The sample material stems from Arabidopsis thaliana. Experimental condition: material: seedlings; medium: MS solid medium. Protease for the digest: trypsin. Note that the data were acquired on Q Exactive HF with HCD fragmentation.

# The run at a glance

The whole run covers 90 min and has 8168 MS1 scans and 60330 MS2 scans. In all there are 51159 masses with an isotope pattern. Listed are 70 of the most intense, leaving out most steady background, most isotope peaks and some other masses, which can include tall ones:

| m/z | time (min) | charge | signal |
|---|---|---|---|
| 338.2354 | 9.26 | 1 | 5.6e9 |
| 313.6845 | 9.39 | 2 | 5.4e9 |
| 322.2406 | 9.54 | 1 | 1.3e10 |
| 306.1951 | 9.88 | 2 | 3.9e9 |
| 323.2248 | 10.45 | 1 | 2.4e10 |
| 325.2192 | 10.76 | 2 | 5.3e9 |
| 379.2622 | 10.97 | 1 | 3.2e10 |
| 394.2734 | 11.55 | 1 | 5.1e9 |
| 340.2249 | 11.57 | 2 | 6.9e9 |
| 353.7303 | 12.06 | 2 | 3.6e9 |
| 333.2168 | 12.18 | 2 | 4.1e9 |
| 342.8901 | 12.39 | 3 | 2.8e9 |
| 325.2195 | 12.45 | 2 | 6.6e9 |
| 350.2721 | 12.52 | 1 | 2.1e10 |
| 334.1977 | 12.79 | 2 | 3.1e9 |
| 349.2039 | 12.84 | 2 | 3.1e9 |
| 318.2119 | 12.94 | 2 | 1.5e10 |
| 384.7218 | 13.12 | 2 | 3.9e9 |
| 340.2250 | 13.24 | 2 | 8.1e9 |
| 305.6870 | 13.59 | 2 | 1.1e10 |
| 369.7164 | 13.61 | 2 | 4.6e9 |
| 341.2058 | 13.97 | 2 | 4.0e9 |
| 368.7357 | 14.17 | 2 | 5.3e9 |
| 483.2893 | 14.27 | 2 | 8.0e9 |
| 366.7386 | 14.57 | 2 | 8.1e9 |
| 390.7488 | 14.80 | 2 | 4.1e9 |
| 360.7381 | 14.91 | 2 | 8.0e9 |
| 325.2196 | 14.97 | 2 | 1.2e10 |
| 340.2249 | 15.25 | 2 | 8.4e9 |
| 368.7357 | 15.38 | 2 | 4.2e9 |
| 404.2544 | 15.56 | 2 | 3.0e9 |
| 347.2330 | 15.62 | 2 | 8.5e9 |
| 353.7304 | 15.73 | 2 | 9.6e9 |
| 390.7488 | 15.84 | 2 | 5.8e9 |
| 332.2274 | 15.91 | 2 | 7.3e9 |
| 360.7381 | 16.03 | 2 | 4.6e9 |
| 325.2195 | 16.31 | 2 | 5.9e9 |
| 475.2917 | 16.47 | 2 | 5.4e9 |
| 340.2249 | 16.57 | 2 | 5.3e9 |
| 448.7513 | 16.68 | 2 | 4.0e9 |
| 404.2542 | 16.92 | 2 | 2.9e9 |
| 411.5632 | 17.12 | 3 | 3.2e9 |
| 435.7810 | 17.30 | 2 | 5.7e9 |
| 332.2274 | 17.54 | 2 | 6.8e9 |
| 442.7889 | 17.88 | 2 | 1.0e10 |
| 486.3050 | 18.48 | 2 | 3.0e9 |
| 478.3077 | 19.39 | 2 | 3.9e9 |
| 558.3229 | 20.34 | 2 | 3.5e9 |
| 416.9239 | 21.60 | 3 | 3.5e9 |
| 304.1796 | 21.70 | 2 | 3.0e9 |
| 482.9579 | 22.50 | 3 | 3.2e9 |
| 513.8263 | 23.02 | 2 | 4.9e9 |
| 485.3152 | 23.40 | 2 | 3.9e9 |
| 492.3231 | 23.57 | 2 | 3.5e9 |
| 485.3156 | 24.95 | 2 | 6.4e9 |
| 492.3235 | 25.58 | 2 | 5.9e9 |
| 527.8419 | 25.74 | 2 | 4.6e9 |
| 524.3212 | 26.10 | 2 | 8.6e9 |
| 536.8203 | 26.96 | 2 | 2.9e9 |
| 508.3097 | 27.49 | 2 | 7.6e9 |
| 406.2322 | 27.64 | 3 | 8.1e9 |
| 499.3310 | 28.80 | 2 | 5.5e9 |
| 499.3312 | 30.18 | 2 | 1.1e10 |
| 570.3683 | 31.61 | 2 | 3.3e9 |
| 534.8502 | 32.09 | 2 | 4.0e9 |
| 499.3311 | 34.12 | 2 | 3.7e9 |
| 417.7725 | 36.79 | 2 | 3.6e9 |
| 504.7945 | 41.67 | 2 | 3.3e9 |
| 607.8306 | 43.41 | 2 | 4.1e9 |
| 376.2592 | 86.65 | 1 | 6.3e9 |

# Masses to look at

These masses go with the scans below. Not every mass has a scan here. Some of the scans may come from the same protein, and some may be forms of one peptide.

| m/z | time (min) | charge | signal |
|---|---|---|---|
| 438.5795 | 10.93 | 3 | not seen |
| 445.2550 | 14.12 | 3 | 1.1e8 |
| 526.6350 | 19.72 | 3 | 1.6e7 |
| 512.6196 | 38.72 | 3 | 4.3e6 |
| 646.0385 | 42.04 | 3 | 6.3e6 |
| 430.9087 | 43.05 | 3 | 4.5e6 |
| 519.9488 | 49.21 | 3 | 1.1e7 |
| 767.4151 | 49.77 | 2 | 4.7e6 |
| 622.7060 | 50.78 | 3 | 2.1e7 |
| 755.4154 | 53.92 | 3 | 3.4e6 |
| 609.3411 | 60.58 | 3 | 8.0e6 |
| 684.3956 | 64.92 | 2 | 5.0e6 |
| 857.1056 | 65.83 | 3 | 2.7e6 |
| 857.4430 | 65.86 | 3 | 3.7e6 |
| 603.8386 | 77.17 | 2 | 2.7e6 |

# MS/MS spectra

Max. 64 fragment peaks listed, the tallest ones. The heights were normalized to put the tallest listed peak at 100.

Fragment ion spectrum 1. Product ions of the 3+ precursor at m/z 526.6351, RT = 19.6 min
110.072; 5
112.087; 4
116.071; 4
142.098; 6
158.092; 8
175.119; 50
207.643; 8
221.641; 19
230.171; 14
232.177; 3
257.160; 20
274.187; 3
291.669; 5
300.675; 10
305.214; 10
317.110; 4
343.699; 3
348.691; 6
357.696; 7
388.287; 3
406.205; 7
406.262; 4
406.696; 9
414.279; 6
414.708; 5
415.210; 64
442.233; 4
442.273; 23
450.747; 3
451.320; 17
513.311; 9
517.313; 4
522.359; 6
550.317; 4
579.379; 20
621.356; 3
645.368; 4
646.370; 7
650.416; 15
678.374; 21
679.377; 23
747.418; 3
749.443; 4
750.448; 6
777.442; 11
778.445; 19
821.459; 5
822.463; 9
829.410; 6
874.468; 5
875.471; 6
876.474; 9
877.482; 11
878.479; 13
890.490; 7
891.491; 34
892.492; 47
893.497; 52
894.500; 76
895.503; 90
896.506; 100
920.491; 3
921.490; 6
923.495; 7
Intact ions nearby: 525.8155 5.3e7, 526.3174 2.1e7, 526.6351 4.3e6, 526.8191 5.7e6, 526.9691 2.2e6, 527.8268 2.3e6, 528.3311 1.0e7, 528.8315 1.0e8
Best match: [TMTpro]-HASNDVAGAK[TMTpro]
Confidence: high, 99%
Marked peaks:
y1: 451.320
y2: 522.359
y3: 579.379
y4: 650.416
b1: 442.273
b1++: 221.641
b2: 513.311
b2++: 257.160
b3++: 300.675
b4++: 357.696
b5: 829.410
b5++: 415.210
b3-H2O++: 291.669
b4-H2O++: 348.691
b5-H2O++: 406.205
b5-NH3++: 406.696
a1: 414.279
internal SND: 317.110
imm. H: 110.072
whole tag: 305.214
Likely interfering peptide: [TMTpro]-TGSAGVVR, 2+, precursor 525.81. Ions: y1 175.119, y2 274.187, b3 550.317, b4 621.356, y7 645.368, b5 678.374, b6 777.442

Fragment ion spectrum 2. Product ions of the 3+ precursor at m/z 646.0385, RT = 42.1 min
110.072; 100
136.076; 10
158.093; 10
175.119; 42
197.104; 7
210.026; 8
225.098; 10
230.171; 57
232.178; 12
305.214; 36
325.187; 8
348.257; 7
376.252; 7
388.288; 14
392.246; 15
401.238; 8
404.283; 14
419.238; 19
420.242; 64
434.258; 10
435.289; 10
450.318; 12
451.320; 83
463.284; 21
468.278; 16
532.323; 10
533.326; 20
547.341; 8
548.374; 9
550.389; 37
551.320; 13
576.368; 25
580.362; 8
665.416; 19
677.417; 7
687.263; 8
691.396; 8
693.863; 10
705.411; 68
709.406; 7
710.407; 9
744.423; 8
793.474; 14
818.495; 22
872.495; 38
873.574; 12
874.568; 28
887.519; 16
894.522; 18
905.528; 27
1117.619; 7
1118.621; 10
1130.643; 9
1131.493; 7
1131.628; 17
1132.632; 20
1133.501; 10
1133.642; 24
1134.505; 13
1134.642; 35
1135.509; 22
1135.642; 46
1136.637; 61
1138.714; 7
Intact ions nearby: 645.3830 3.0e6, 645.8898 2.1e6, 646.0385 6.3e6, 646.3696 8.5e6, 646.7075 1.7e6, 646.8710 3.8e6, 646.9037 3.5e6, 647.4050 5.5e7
Best match: [TMTpro]-SALEISHTQDVK[TMTpro]
Confidence: high, 99%
Marked peaks:
y1: 451.320
y2: 550.389
y3: 665.416
y4: 793.474
y5: 894.522
y7: 1118.621
b1: 392.246
b2: 463.284
b3: 576.368
b4: 705.411
b5: 818.495
b6: 905.528
b10++: 693.863
b6-H2O: 887.519
a2: 435.289
a3: 548.374
a4: 677.417
imm. H: 110.072
whole tag: 305.214

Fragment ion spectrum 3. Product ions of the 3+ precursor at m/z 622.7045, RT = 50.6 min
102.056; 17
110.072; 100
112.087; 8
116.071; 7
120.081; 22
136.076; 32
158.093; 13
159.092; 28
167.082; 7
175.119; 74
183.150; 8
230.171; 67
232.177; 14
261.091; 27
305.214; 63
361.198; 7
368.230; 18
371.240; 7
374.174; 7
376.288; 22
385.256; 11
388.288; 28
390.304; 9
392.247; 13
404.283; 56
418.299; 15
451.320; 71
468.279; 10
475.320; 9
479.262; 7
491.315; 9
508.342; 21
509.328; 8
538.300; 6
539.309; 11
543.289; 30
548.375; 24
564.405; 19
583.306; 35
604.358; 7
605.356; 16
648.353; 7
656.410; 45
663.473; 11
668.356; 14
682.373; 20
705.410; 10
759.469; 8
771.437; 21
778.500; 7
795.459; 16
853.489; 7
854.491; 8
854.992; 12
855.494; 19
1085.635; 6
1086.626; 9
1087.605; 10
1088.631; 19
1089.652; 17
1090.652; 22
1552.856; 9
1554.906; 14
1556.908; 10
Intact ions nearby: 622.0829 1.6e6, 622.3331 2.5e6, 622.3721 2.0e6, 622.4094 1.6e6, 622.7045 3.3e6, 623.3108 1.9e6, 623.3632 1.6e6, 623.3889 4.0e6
Best match: [TMTpro]-IK[TMTpro]EDDISAPLR isolated at M+1
Confidence: high, 99%
Marked peaks:
y1: 175.119
y3: 385.256
y6: 656.410
y7: 771.437
b1: 418.299
b5++: 605.356
b7++: 705.410
y1-NH3: 158.093
y3-NH3: 368.230
a1: 390.304
imm. E: 102.056
imm. R-NH3: 112.087
whole tag: 305.214

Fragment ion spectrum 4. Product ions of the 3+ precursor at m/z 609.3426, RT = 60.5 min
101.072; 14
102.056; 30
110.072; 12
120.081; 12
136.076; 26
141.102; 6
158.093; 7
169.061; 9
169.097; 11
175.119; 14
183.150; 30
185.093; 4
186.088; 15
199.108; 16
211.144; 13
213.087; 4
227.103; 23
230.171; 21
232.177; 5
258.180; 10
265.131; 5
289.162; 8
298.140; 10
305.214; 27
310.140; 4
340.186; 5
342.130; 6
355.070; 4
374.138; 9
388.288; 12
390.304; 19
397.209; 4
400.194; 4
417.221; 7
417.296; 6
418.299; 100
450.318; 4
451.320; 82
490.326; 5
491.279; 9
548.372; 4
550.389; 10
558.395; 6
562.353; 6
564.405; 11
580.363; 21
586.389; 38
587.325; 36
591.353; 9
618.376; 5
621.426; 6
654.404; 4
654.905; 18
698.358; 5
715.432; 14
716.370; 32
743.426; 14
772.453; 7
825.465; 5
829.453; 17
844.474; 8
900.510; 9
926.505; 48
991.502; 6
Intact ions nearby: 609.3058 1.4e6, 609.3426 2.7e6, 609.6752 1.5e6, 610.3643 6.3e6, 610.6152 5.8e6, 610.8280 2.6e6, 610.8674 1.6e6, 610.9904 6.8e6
Best match: [TMTpro]-LPAEGQPLEGLQGGR
Confidence: high, 99%
Marked peaks:
y1: 175.119
y3: 289.162
y4: 417.221
y6: 587.325
y7: 716.370
y8: 829.453
y9: 926.505
b1: 418.299
b3: 586.389
b4: 715.432
b5: 772.453
b6: 900.510
y1-NH3: 158.093
y4-NH3: 400.194
y7-H2O: 698.358
a1: 390.304
a3: 558.395
internal PAE: 298.140
internal PLE: 340.186
internal PLEG: 397.209
imm. Q: 101.072
imm. E: 102.056
whole tag: 305.214

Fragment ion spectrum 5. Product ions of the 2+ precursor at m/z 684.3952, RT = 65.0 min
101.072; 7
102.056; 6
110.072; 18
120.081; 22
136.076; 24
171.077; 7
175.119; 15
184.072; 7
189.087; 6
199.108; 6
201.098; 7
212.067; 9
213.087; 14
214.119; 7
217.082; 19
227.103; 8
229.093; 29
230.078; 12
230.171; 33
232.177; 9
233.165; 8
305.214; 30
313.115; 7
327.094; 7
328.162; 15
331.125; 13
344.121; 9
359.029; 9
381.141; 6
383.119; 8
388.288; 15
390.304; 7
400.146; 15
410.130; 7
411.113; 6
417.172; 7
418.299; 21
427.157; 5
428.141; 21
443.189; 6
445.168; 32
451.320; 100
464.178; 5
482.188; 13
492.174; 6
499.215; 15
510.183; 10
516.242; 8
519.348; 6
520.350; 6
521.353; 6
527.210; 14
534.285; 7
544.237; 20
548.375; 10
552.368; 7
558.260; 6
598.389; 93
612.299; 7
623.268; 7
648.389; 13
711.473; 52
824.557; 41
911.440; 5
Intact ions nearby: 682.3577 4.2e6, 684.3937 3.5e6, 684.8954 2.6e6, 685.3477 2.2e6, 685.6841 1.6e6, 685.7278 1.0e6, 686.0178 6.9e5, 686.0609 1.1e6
Best match: TDNNVLLFK[TMTpro]
Confidence: high, 99%
Marked peaks:
y1: 451.320
y2: 598.389
y3: 711.473
y4: 824.557
b2: 217.082
b3: 331.125
b4: 445.168
b5: 544.237
b3-H2O: 313.115
b4-H2O: 427.157
b4-NH3: 428.141
b5-NH3: 527.210
a2: 189.087
a4: 417.172
a5: 516.242
internal NN-CO: 201.098
internal NV: 214.119
internal NN: 229.093
internal DN: 230.078
internal NNV: 328.162
internal DNN: 344.121
internal DNNV: 443.189
imm. F: 120.081
whole tag: 305.214

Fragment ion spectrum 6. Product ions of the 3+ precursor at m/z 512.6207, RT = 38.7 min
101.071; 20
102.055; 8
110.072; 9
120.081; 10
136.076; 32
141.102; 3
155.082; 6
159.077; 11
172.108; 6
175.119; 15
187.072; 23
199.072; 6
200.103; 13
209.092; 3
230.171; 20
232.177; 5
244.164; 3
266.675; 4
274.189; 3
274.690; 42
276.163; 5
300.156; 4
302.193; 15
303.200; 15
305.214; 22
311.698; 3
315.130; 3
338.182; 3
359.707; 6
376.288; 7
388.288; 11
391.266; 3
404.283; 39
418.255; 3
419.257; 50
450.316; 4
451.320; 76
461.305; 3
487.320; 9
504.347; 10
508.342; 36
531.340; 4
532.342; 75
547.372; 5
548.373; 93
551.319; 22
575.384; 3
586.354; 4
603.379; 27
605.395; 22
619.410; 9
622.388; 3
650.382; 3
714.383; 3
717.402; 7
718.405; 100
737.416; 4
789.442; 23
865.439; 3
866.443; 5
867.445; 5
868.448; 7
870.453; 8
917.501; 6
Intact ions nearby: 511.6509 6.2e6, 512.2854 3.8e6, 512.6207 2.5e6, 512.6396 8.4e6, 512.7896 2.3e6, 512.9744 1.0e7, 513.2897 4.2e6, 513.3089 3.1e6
Best match: [TMTpro]-VM[Oxidation]YSEPGK[TMTpro] isolated at M+1
Confidence: high, 99%
Marked peaks:
y1: 451.320
y2: 508.342
y3: 605.395
y3++: 303.200
b1: 404.283
b2: 551.319
b3: 714.383
b2-CH4SO: 487.320
b3-CH4SO: 650.382
b4-CH4SO: 737.416
a1: 376.288
imm. E: 102.055
imm. Y: 136.076
whole tag: 305.214

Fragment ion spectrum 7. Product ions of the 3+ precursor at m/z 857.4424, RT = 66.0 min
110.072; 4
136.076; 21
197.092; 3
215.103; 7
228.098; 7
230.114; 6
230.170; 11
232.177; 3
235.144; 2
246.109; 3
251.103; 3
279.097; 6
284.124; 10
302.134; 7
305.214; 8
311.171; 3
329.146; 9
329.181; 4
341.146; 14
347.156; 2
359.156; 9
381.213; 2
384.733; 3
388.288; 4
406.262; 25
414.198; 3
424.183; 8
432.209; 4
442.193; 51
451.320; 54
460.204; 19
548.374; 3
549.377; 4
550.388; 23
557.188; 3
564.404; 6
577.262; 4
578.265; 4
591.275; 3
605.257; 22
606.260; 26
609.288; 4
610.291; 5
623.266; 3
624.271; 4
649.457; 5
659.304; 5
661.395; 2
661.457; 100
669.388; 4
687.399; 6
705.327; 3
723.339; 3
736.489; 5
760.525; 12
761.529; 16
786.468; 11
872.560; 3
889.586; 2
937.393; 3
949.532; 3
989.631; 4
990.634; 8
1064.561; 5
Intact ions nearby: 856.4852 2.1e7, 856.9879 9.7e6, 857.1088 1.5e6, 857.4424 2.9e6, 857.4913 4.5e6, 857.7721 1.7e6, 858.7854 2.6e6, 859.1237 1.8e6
Best match: [TMTpro]-TPPSVYDYDMDSGTSVVK[TMTpro] isolated at M+1
Confidence: high, 99%
Marked peaks:
y1: 451.320
y2: 550.388
y3: 649.457
y4: 736.489
b1: 406.262
b4: 687.399
b5: 786.468
b6: 949.532
b7: 1064.561
b4-H2O: 669.388
internal SGT-H2O: 228.098
internal SGT: 246.109
internal PPSV: 381.213
internal YDYD: 557.188
internal PPSVYD: 659.304
imm. Y: 136.076
whole tag: 305.214

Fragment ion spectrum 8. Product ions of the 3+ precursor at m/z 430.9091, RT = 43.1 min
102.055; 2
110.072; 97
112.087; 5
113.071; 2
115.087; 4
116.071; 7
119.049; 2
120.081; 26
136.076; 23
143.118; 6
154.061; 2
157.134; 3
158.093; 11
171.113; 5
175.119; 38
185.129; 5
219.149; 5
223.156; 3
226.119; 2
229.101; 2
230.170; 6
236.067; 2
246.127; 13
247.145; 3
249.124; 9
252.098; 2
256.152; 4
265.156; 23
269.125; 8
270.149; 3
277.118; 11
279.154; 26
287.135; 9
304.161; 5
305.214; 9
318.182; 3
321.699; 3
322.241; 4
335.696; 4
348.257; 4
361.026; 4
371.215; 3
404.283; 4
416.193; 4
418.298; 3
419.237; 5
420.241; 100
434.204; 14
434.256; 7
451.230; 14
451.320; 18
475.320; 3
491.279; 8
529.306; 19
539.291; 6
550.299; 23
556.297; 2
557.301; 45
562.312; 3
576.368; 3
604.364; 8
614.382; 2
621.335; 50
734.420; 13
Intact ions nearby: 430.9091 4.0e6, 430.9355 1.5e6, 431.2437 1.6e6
Best match: [TMTpro]-DHLAVFER
Confidence: high, 99%
Marked peaks:
y1: 175.119
y2: 304.161
y3: 451.230
y3++: 226.119
y4: 550.299
y5: 621.335
y6: 734.420
b1: 420.241
b2: 557.301
b2++: 279.154
b3++: 335.696
b4++: 371.215
y1-NH3: 158.093
y2-NH3: 287.135
y3-NH3: 434.204
b2-H2O: 539.291
b2-H2O++: 270.149
a2: 529.306
internal AV-CO: 143.118
internal LA-CO: 157.134
internal AV: 171.113
internal LA: 185.129
internal VF-CO: 219.149
internal VF: 247.145
internal FE-CO: 249.124
internal FE: 277.118
internal AVF: 318.182
imm. E: 102.055
imm. H: 110.072
imm. R-NH3: 112.087
imm. F: 120.081
whole tag: 305.214

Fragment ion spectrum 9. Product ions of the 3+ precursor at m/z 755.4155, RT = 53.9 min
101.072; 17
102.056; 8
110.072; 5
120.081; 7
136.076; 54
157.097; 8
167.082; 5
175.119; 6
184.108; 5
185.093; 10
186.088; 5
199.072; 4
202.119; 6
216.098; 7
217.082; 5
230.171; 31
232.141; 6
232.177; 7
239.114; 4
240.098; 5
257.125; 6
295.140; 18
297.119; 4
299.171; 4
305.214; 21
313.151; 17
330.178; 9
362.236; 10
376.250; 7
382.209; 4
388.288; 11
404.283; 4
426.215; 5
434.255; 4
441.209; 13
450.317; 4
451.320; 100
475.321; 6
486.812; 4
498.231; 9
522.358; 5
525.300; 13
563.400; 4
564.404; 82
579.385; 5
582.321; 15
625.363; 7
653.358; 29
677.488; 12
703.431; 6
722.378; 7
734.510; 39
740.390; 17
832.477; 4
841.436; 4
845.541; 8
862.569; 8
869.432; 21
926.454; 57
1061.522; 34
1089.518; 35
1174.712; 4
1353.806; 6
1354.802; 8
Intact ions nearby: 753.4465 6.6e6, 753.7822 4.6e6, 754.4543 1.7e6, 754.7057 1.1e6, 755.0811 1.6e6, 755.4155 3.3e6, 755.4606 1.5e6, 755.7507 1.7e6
Best match: [TMTpro]-GYGASEGYPSQQGIIK[TMTpro] isolated at M+1
Confidence: high, 99%
Marked peaks:
y1: 451.320
y2: 564.404
y3: 677.488
y4: 734.510
y5: 862.569
y8: 1174.712
b1: 362.236
b2: 525.300
b3: 582.321
b4: 653.358
b5: 740.390
b6: 869.432
b7: 926.454
b8: 1089.518
y5-NH3: 845.541
b5-H2O: 722.378
a4: 625.363
a6: 841.436
a8: 1061.522
internal PS-CO: 157.097
internal PS-H2O: 167.082
internal PS: 185.093
internal QG: 186.088
internal SE-H2O: 199.072
internal SQ: 216.098
internal SE: 217.082
internal QQ: 257.125
internal PSQ-H2O: 295.140
internal QGI: 299.171
internal PSQ: 313.151
internal PSQQ: 441.209
internal PSQQG: 498.231
imm. Q: 101.072
imm. E: 102.056
imm. Y: 136.076
whole tag: 305.214

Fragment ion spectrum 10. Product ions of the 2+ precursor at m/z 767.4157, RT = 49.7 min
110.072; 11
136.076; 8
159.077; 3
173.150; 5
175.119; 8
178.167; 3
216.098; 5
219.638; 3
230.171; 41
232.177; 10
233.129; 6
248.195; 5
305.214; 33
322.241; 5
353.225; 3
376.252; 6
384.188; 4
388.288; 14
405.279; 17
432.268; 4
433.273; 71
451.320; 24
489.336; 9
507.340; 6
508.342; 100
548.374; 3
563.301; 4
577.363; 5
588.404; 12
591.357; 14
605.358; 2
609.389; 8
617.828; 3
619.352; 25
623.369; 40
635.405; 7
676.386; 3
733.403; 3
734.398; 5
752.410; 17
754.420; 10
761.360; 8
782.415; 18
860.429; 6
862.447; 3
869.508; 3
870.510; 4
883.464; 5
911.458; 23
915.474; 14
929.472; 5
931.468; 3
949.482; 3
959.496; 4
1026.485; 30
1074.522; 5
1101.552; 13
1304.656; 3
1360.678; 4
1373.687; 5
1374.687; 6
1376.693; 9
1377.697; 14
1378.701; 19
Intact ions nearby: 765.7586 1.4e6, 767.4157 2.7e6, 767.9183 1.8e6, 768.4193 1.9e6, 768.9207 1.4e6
Best match: [TMTpro]-QWYEN[Deamidated]GK[TMTpro]
Confidence: high, 99%
Marked peaks:
y1: 451.320
y2: 508.342
y3: 623.369
y4: 752.410
y5: 915.474
y6: 1101.552
b1: 433.273
b2: 619.352
b3: 782.415
b4: 911.458
b5: 1026.485
y3-H2O: 605.358
y4-H2O: 734.398
a1: 405.279
a2: 591.357
a3: 754.420
a4: 883.464
imm. Y: 136.076
whole tag: 305.214

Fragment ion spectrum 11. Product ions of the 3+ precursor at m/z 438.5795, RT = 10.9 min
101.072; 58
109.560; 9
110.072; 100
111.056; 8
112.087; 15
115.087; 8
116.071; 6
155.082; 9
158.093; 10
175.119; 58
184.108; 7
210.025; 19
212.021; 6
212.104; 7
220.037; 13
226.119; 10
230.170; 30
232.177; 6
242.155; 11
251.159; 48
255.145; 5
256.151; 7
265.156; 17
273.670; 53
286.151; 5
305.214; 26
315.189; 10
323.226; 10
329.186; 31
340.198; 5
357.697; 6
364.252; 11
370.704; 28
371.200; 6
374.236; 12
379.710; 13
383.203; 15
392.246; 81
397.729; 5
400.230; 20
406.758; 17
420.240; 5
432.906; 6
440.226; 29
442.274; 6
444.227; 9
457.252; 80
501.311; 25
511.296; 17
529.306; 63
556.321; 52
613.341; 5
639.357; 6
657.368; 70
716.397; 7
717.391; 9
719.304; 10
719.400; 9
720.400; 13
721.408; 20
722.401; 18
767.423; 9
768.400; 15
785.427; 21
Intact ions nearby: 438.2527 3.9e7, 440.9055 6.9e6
Best match: [TMTpro]-SHQTVGPQR
Confidence: high, 99%
Marked peaks:
y1: 175.119
y3: 400.230
y4: 457.252
y5: 556.321
y7: 785.427
b1: 392.246
b2: 529.306
b2++: 265.156
b3: 657.368
b3++: 329.186
b4++: 379.710
y1-NH3: 158.093
y2-NH3: 286.151
y3-NH3: 383.203
y4-NH3: 440.226
y7-H2O: 767.423
y7-NH3: 768.400
b2-H2O: 511.296
b2-H2O++: 256.151
b3-H2O: 639.357
b4-H2O++: 370.704
b4-NH3++: 371.200
b5-H2O++: 420.240
a1: 364.252
a2: 501.311
p-NH3+++: 432.906
internal GP: 155.082
internal PQ: 226.119
imm. Q: 101.072
imm. H: 110.072
imm. R-NH3: 112.087
whole tag: 305.214

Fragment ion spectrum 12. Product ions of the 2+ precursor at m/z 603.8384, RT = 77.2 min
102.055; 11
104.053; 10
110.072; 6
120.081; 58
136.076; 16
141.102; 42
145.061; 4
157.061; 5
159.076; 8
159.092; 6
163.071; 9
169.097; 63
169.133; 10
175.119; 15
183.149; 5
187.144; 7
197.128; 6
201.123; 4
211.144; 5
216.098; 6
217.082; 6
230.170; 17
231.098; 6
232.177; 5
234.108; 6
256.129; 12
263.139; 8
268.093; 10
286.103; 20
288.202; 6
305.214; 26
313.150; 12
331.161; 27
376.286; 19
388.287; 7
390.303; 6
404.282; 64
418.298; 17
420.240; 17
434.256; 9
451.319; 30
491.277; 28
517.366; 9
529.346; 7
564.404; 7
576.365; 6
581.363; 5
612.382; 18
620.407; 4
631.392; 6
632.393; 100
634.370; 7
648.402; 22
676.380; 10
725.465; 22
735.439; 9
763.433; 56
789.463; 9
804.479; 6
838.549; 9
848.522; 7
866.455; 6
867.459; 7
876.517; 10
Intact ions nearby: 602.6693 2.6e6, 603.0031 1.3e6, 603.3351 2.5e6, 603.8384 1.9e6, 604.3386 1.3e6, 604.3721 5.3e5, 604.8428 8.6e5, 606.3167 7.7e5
Best match: [TMTpro]-VLDMIPASG
Confidence: high, 99%
Marked peaks:
y2: 163.071
y3: 234.108
y4: 331.161
b1: 404.282
b2: 517.366
b3: 632.393
b4: 763.433
b5: 876.517
y2-H2O: 145.061
y3-H2O: 216.098
y4-H2O: 313.150
a1: 376.286
a4: 735.439
a5: 848.522
internal PAS: 256.129
imm. M: 104.053
whole tag: 305.214

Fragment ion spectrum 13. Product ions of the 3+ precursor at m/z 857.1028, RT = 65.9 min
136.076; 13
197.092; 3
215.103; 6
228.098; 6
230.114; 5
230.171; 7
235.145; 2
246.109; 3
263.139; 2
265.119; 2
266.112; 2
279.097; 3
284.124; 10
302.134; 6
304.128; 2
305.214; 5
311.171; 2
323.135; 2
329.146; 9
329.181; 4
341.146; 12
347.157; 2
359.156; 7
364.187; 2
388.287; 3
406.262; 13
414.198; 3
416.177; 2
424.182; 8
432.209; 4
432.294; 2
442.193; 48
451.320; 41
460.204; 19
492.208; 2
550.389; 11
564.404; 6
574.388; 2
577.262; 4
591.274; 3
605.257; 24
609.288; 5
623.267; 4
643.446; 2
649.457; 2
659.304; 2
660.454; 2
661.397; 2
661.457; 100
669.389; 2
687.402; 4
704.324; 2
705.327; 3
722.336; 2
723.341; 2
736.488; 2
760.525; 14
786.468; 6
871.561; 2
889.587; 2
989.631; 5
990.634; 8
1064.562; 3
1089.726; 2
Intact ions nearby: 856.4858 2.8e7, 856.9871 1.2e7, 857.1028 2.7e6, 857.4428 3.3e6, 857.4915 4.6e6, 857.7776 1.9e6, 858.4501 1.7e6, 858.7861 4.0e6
Best match: [TMTpro]-TPPSVYDYDMDSGTSVVK[TMTpro]
Confidence: fairly high, 90%
Marked peaks:
y1: 451.320
y2: 550.389
y3: 649.457
y4: 736.488
b1: 406.262
b4: 687.402
b5: 786.468
b7: 1064.562
b4-H2O: 669.389
imm. Y: 136.076
whole tag: 305.214

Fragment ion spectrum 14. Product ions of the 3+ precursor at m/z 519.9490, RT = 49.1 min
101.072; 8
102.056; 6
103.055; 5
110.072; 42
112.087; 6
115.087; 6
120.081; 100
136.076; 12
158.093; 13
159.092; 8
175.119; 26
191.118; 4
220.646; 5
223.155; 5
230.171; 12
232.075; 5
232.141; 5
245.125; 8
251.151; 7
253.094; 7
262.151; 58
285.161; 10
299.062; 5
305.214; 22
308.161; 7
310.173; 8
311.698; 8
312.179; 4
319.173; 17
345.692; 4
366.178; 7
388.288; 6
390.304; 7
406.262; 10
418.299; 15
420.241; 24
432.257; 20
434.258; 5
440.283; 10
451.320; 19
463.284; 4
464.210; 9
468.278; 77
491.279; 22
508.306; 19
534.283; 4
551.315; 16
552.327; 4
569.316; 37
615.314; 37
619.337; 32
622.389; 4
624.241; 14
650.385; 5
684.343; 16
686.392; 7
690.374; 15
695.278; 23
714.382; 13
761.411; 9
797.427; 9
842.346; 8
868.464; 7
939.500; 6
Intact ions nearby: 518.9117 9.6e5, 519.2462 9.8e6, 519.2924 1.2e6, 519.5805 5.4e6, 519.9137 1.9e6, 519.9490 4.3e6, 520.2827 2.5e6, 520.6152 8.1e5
Best match: [TMTpro]-DAQAALDHLSGR
Confidence: high, 99%
Marked peaks:
y1: 175.119
y2: 232.141
y3: 319.173
y4: 432.257
y5: 569.316
y5++: 285.161
y6: 684.343
y7: 797.427
y8: 868.464
y9: 939.500
y10++: 534.283
b1: 420.241
b2: 491.279
b3: 619.337
b4: 690.374
b5: 761.411
y1-NH3: 158.093
a2: 463.284
internal LDH: 366.178
imm. Q: 101.072
imm. H: 110.072
imm. R-NH3: 112.087
whole tag: 305.214
Likely interfering peptide: [TMTpro]-YM[Oxidation]VFAC[Carbamidomethyl]SDSR, 3+, precursor 519.25. Ions: y2 262.151, y4 464.210, b2 615.314, y5 624.241, y6 695.278, b3 714.382, y7 842.346

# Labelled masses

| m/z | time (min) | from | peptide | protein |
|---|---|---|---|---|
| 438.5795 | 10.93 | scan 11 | [TMTpro]-SHQTVGPQR | Flocculation protein (DUF1296) (Q0WUY5) |
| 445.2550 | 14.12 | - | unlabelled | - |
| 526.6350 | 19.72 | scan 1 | [TMTpro]-HASNDVAGAK[TMTpro] | Flocculation protein (DUF1296) (Q0WUY5) |
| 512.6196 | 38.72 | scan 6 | [TMTpro]-VM[Oxidation]YSEPGK[TMTpro] isolated at M+1 | Prolyl endopeptidase (A0A5S9WNP3) |
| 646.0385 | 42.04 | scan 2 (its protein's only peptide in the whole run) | [TMTpro]-SALEISHTQDVK[TMTpro] | Transmembrane protein (A0A5S9XZJ7) (rests on one peptide) |
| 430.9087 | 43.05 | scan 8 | [TMTpro]-DHLAVFER | Prolyl endopeptidase (A0A5S9WNP3) |
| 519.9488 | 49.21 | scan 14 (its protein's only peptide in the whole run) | [TMTpro]-DAQAALDHLSGR | WAV2 (rests on one peptide) |
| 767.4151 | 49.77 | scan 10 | [TMTpro]-QWYEN[Deamidated]GK[TMTpro] | Prolyl endopeptidase (A0A5S9WNP3) |
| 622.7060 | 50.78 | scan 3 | [TMTpro]-IK[TMTpro]EDDISAPLR isolated at M+1 | Prolyl endopeptidase (A0A5S9WNP3) |
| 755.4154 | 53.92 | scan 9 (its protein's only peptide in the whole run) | [TMTpro]-GYGASEGYPSQQGIIK[TMTpro] isolated at M+1 | WAV2 (rests on one peptide) |
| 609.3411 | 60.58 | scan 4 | [TMTpro]-LPAEGQPLEGLQGGR | Prolyl endopeptidase (A0A5S9WNP3) |
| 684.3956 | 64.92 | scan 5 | TDNNVLLFK[TMTpro] | Prolyl endopeptidase (A0A5S9WNP3) |
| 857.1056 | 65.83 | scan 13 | [TMTpro]-TPPSVYDYDMDSGTSVVK[TMTpro] | Prolyl endopeptidase (A0A5S9WNP3) |
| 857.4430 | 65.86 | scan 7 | [TMTpro]-TPPSVYDYDMDSGTSVVK[TMTpro] isolated at M+1 | Prolyl endopeptidase (A0A5S9WNP3) |
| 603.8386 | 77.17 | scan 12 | [TMTpro]-VLDMIPASG | Prolyl endopeptidase (A0A5S9WNP3) |

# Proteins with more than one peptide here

- Scans 1 and 11: 2 peptides of Flocculation protein (DUF1296) (At3g07660, Q0WUY5). These scans cover residues 102-111 and 292-300 of its 841 residues.
- Scans 3, 4, 5, 6, 7, 8, 10, 12 and 13: 8 peptides of Prolyl endopeptidase (C24_LOCUS4033, A0A5S9WNP3). These scans cover residues 161-171, 431-438, 450-464, 496-513, 605-611, 734-741, 751-759 and 789-797 of its 797 residues.
- Scans 9 and 14: 2 peptides of Alpha/beta hydrolase domain-containing protein WAV2 (WAV2, Q8RXP6). These scans cover residues 118-145 of its 308 residues.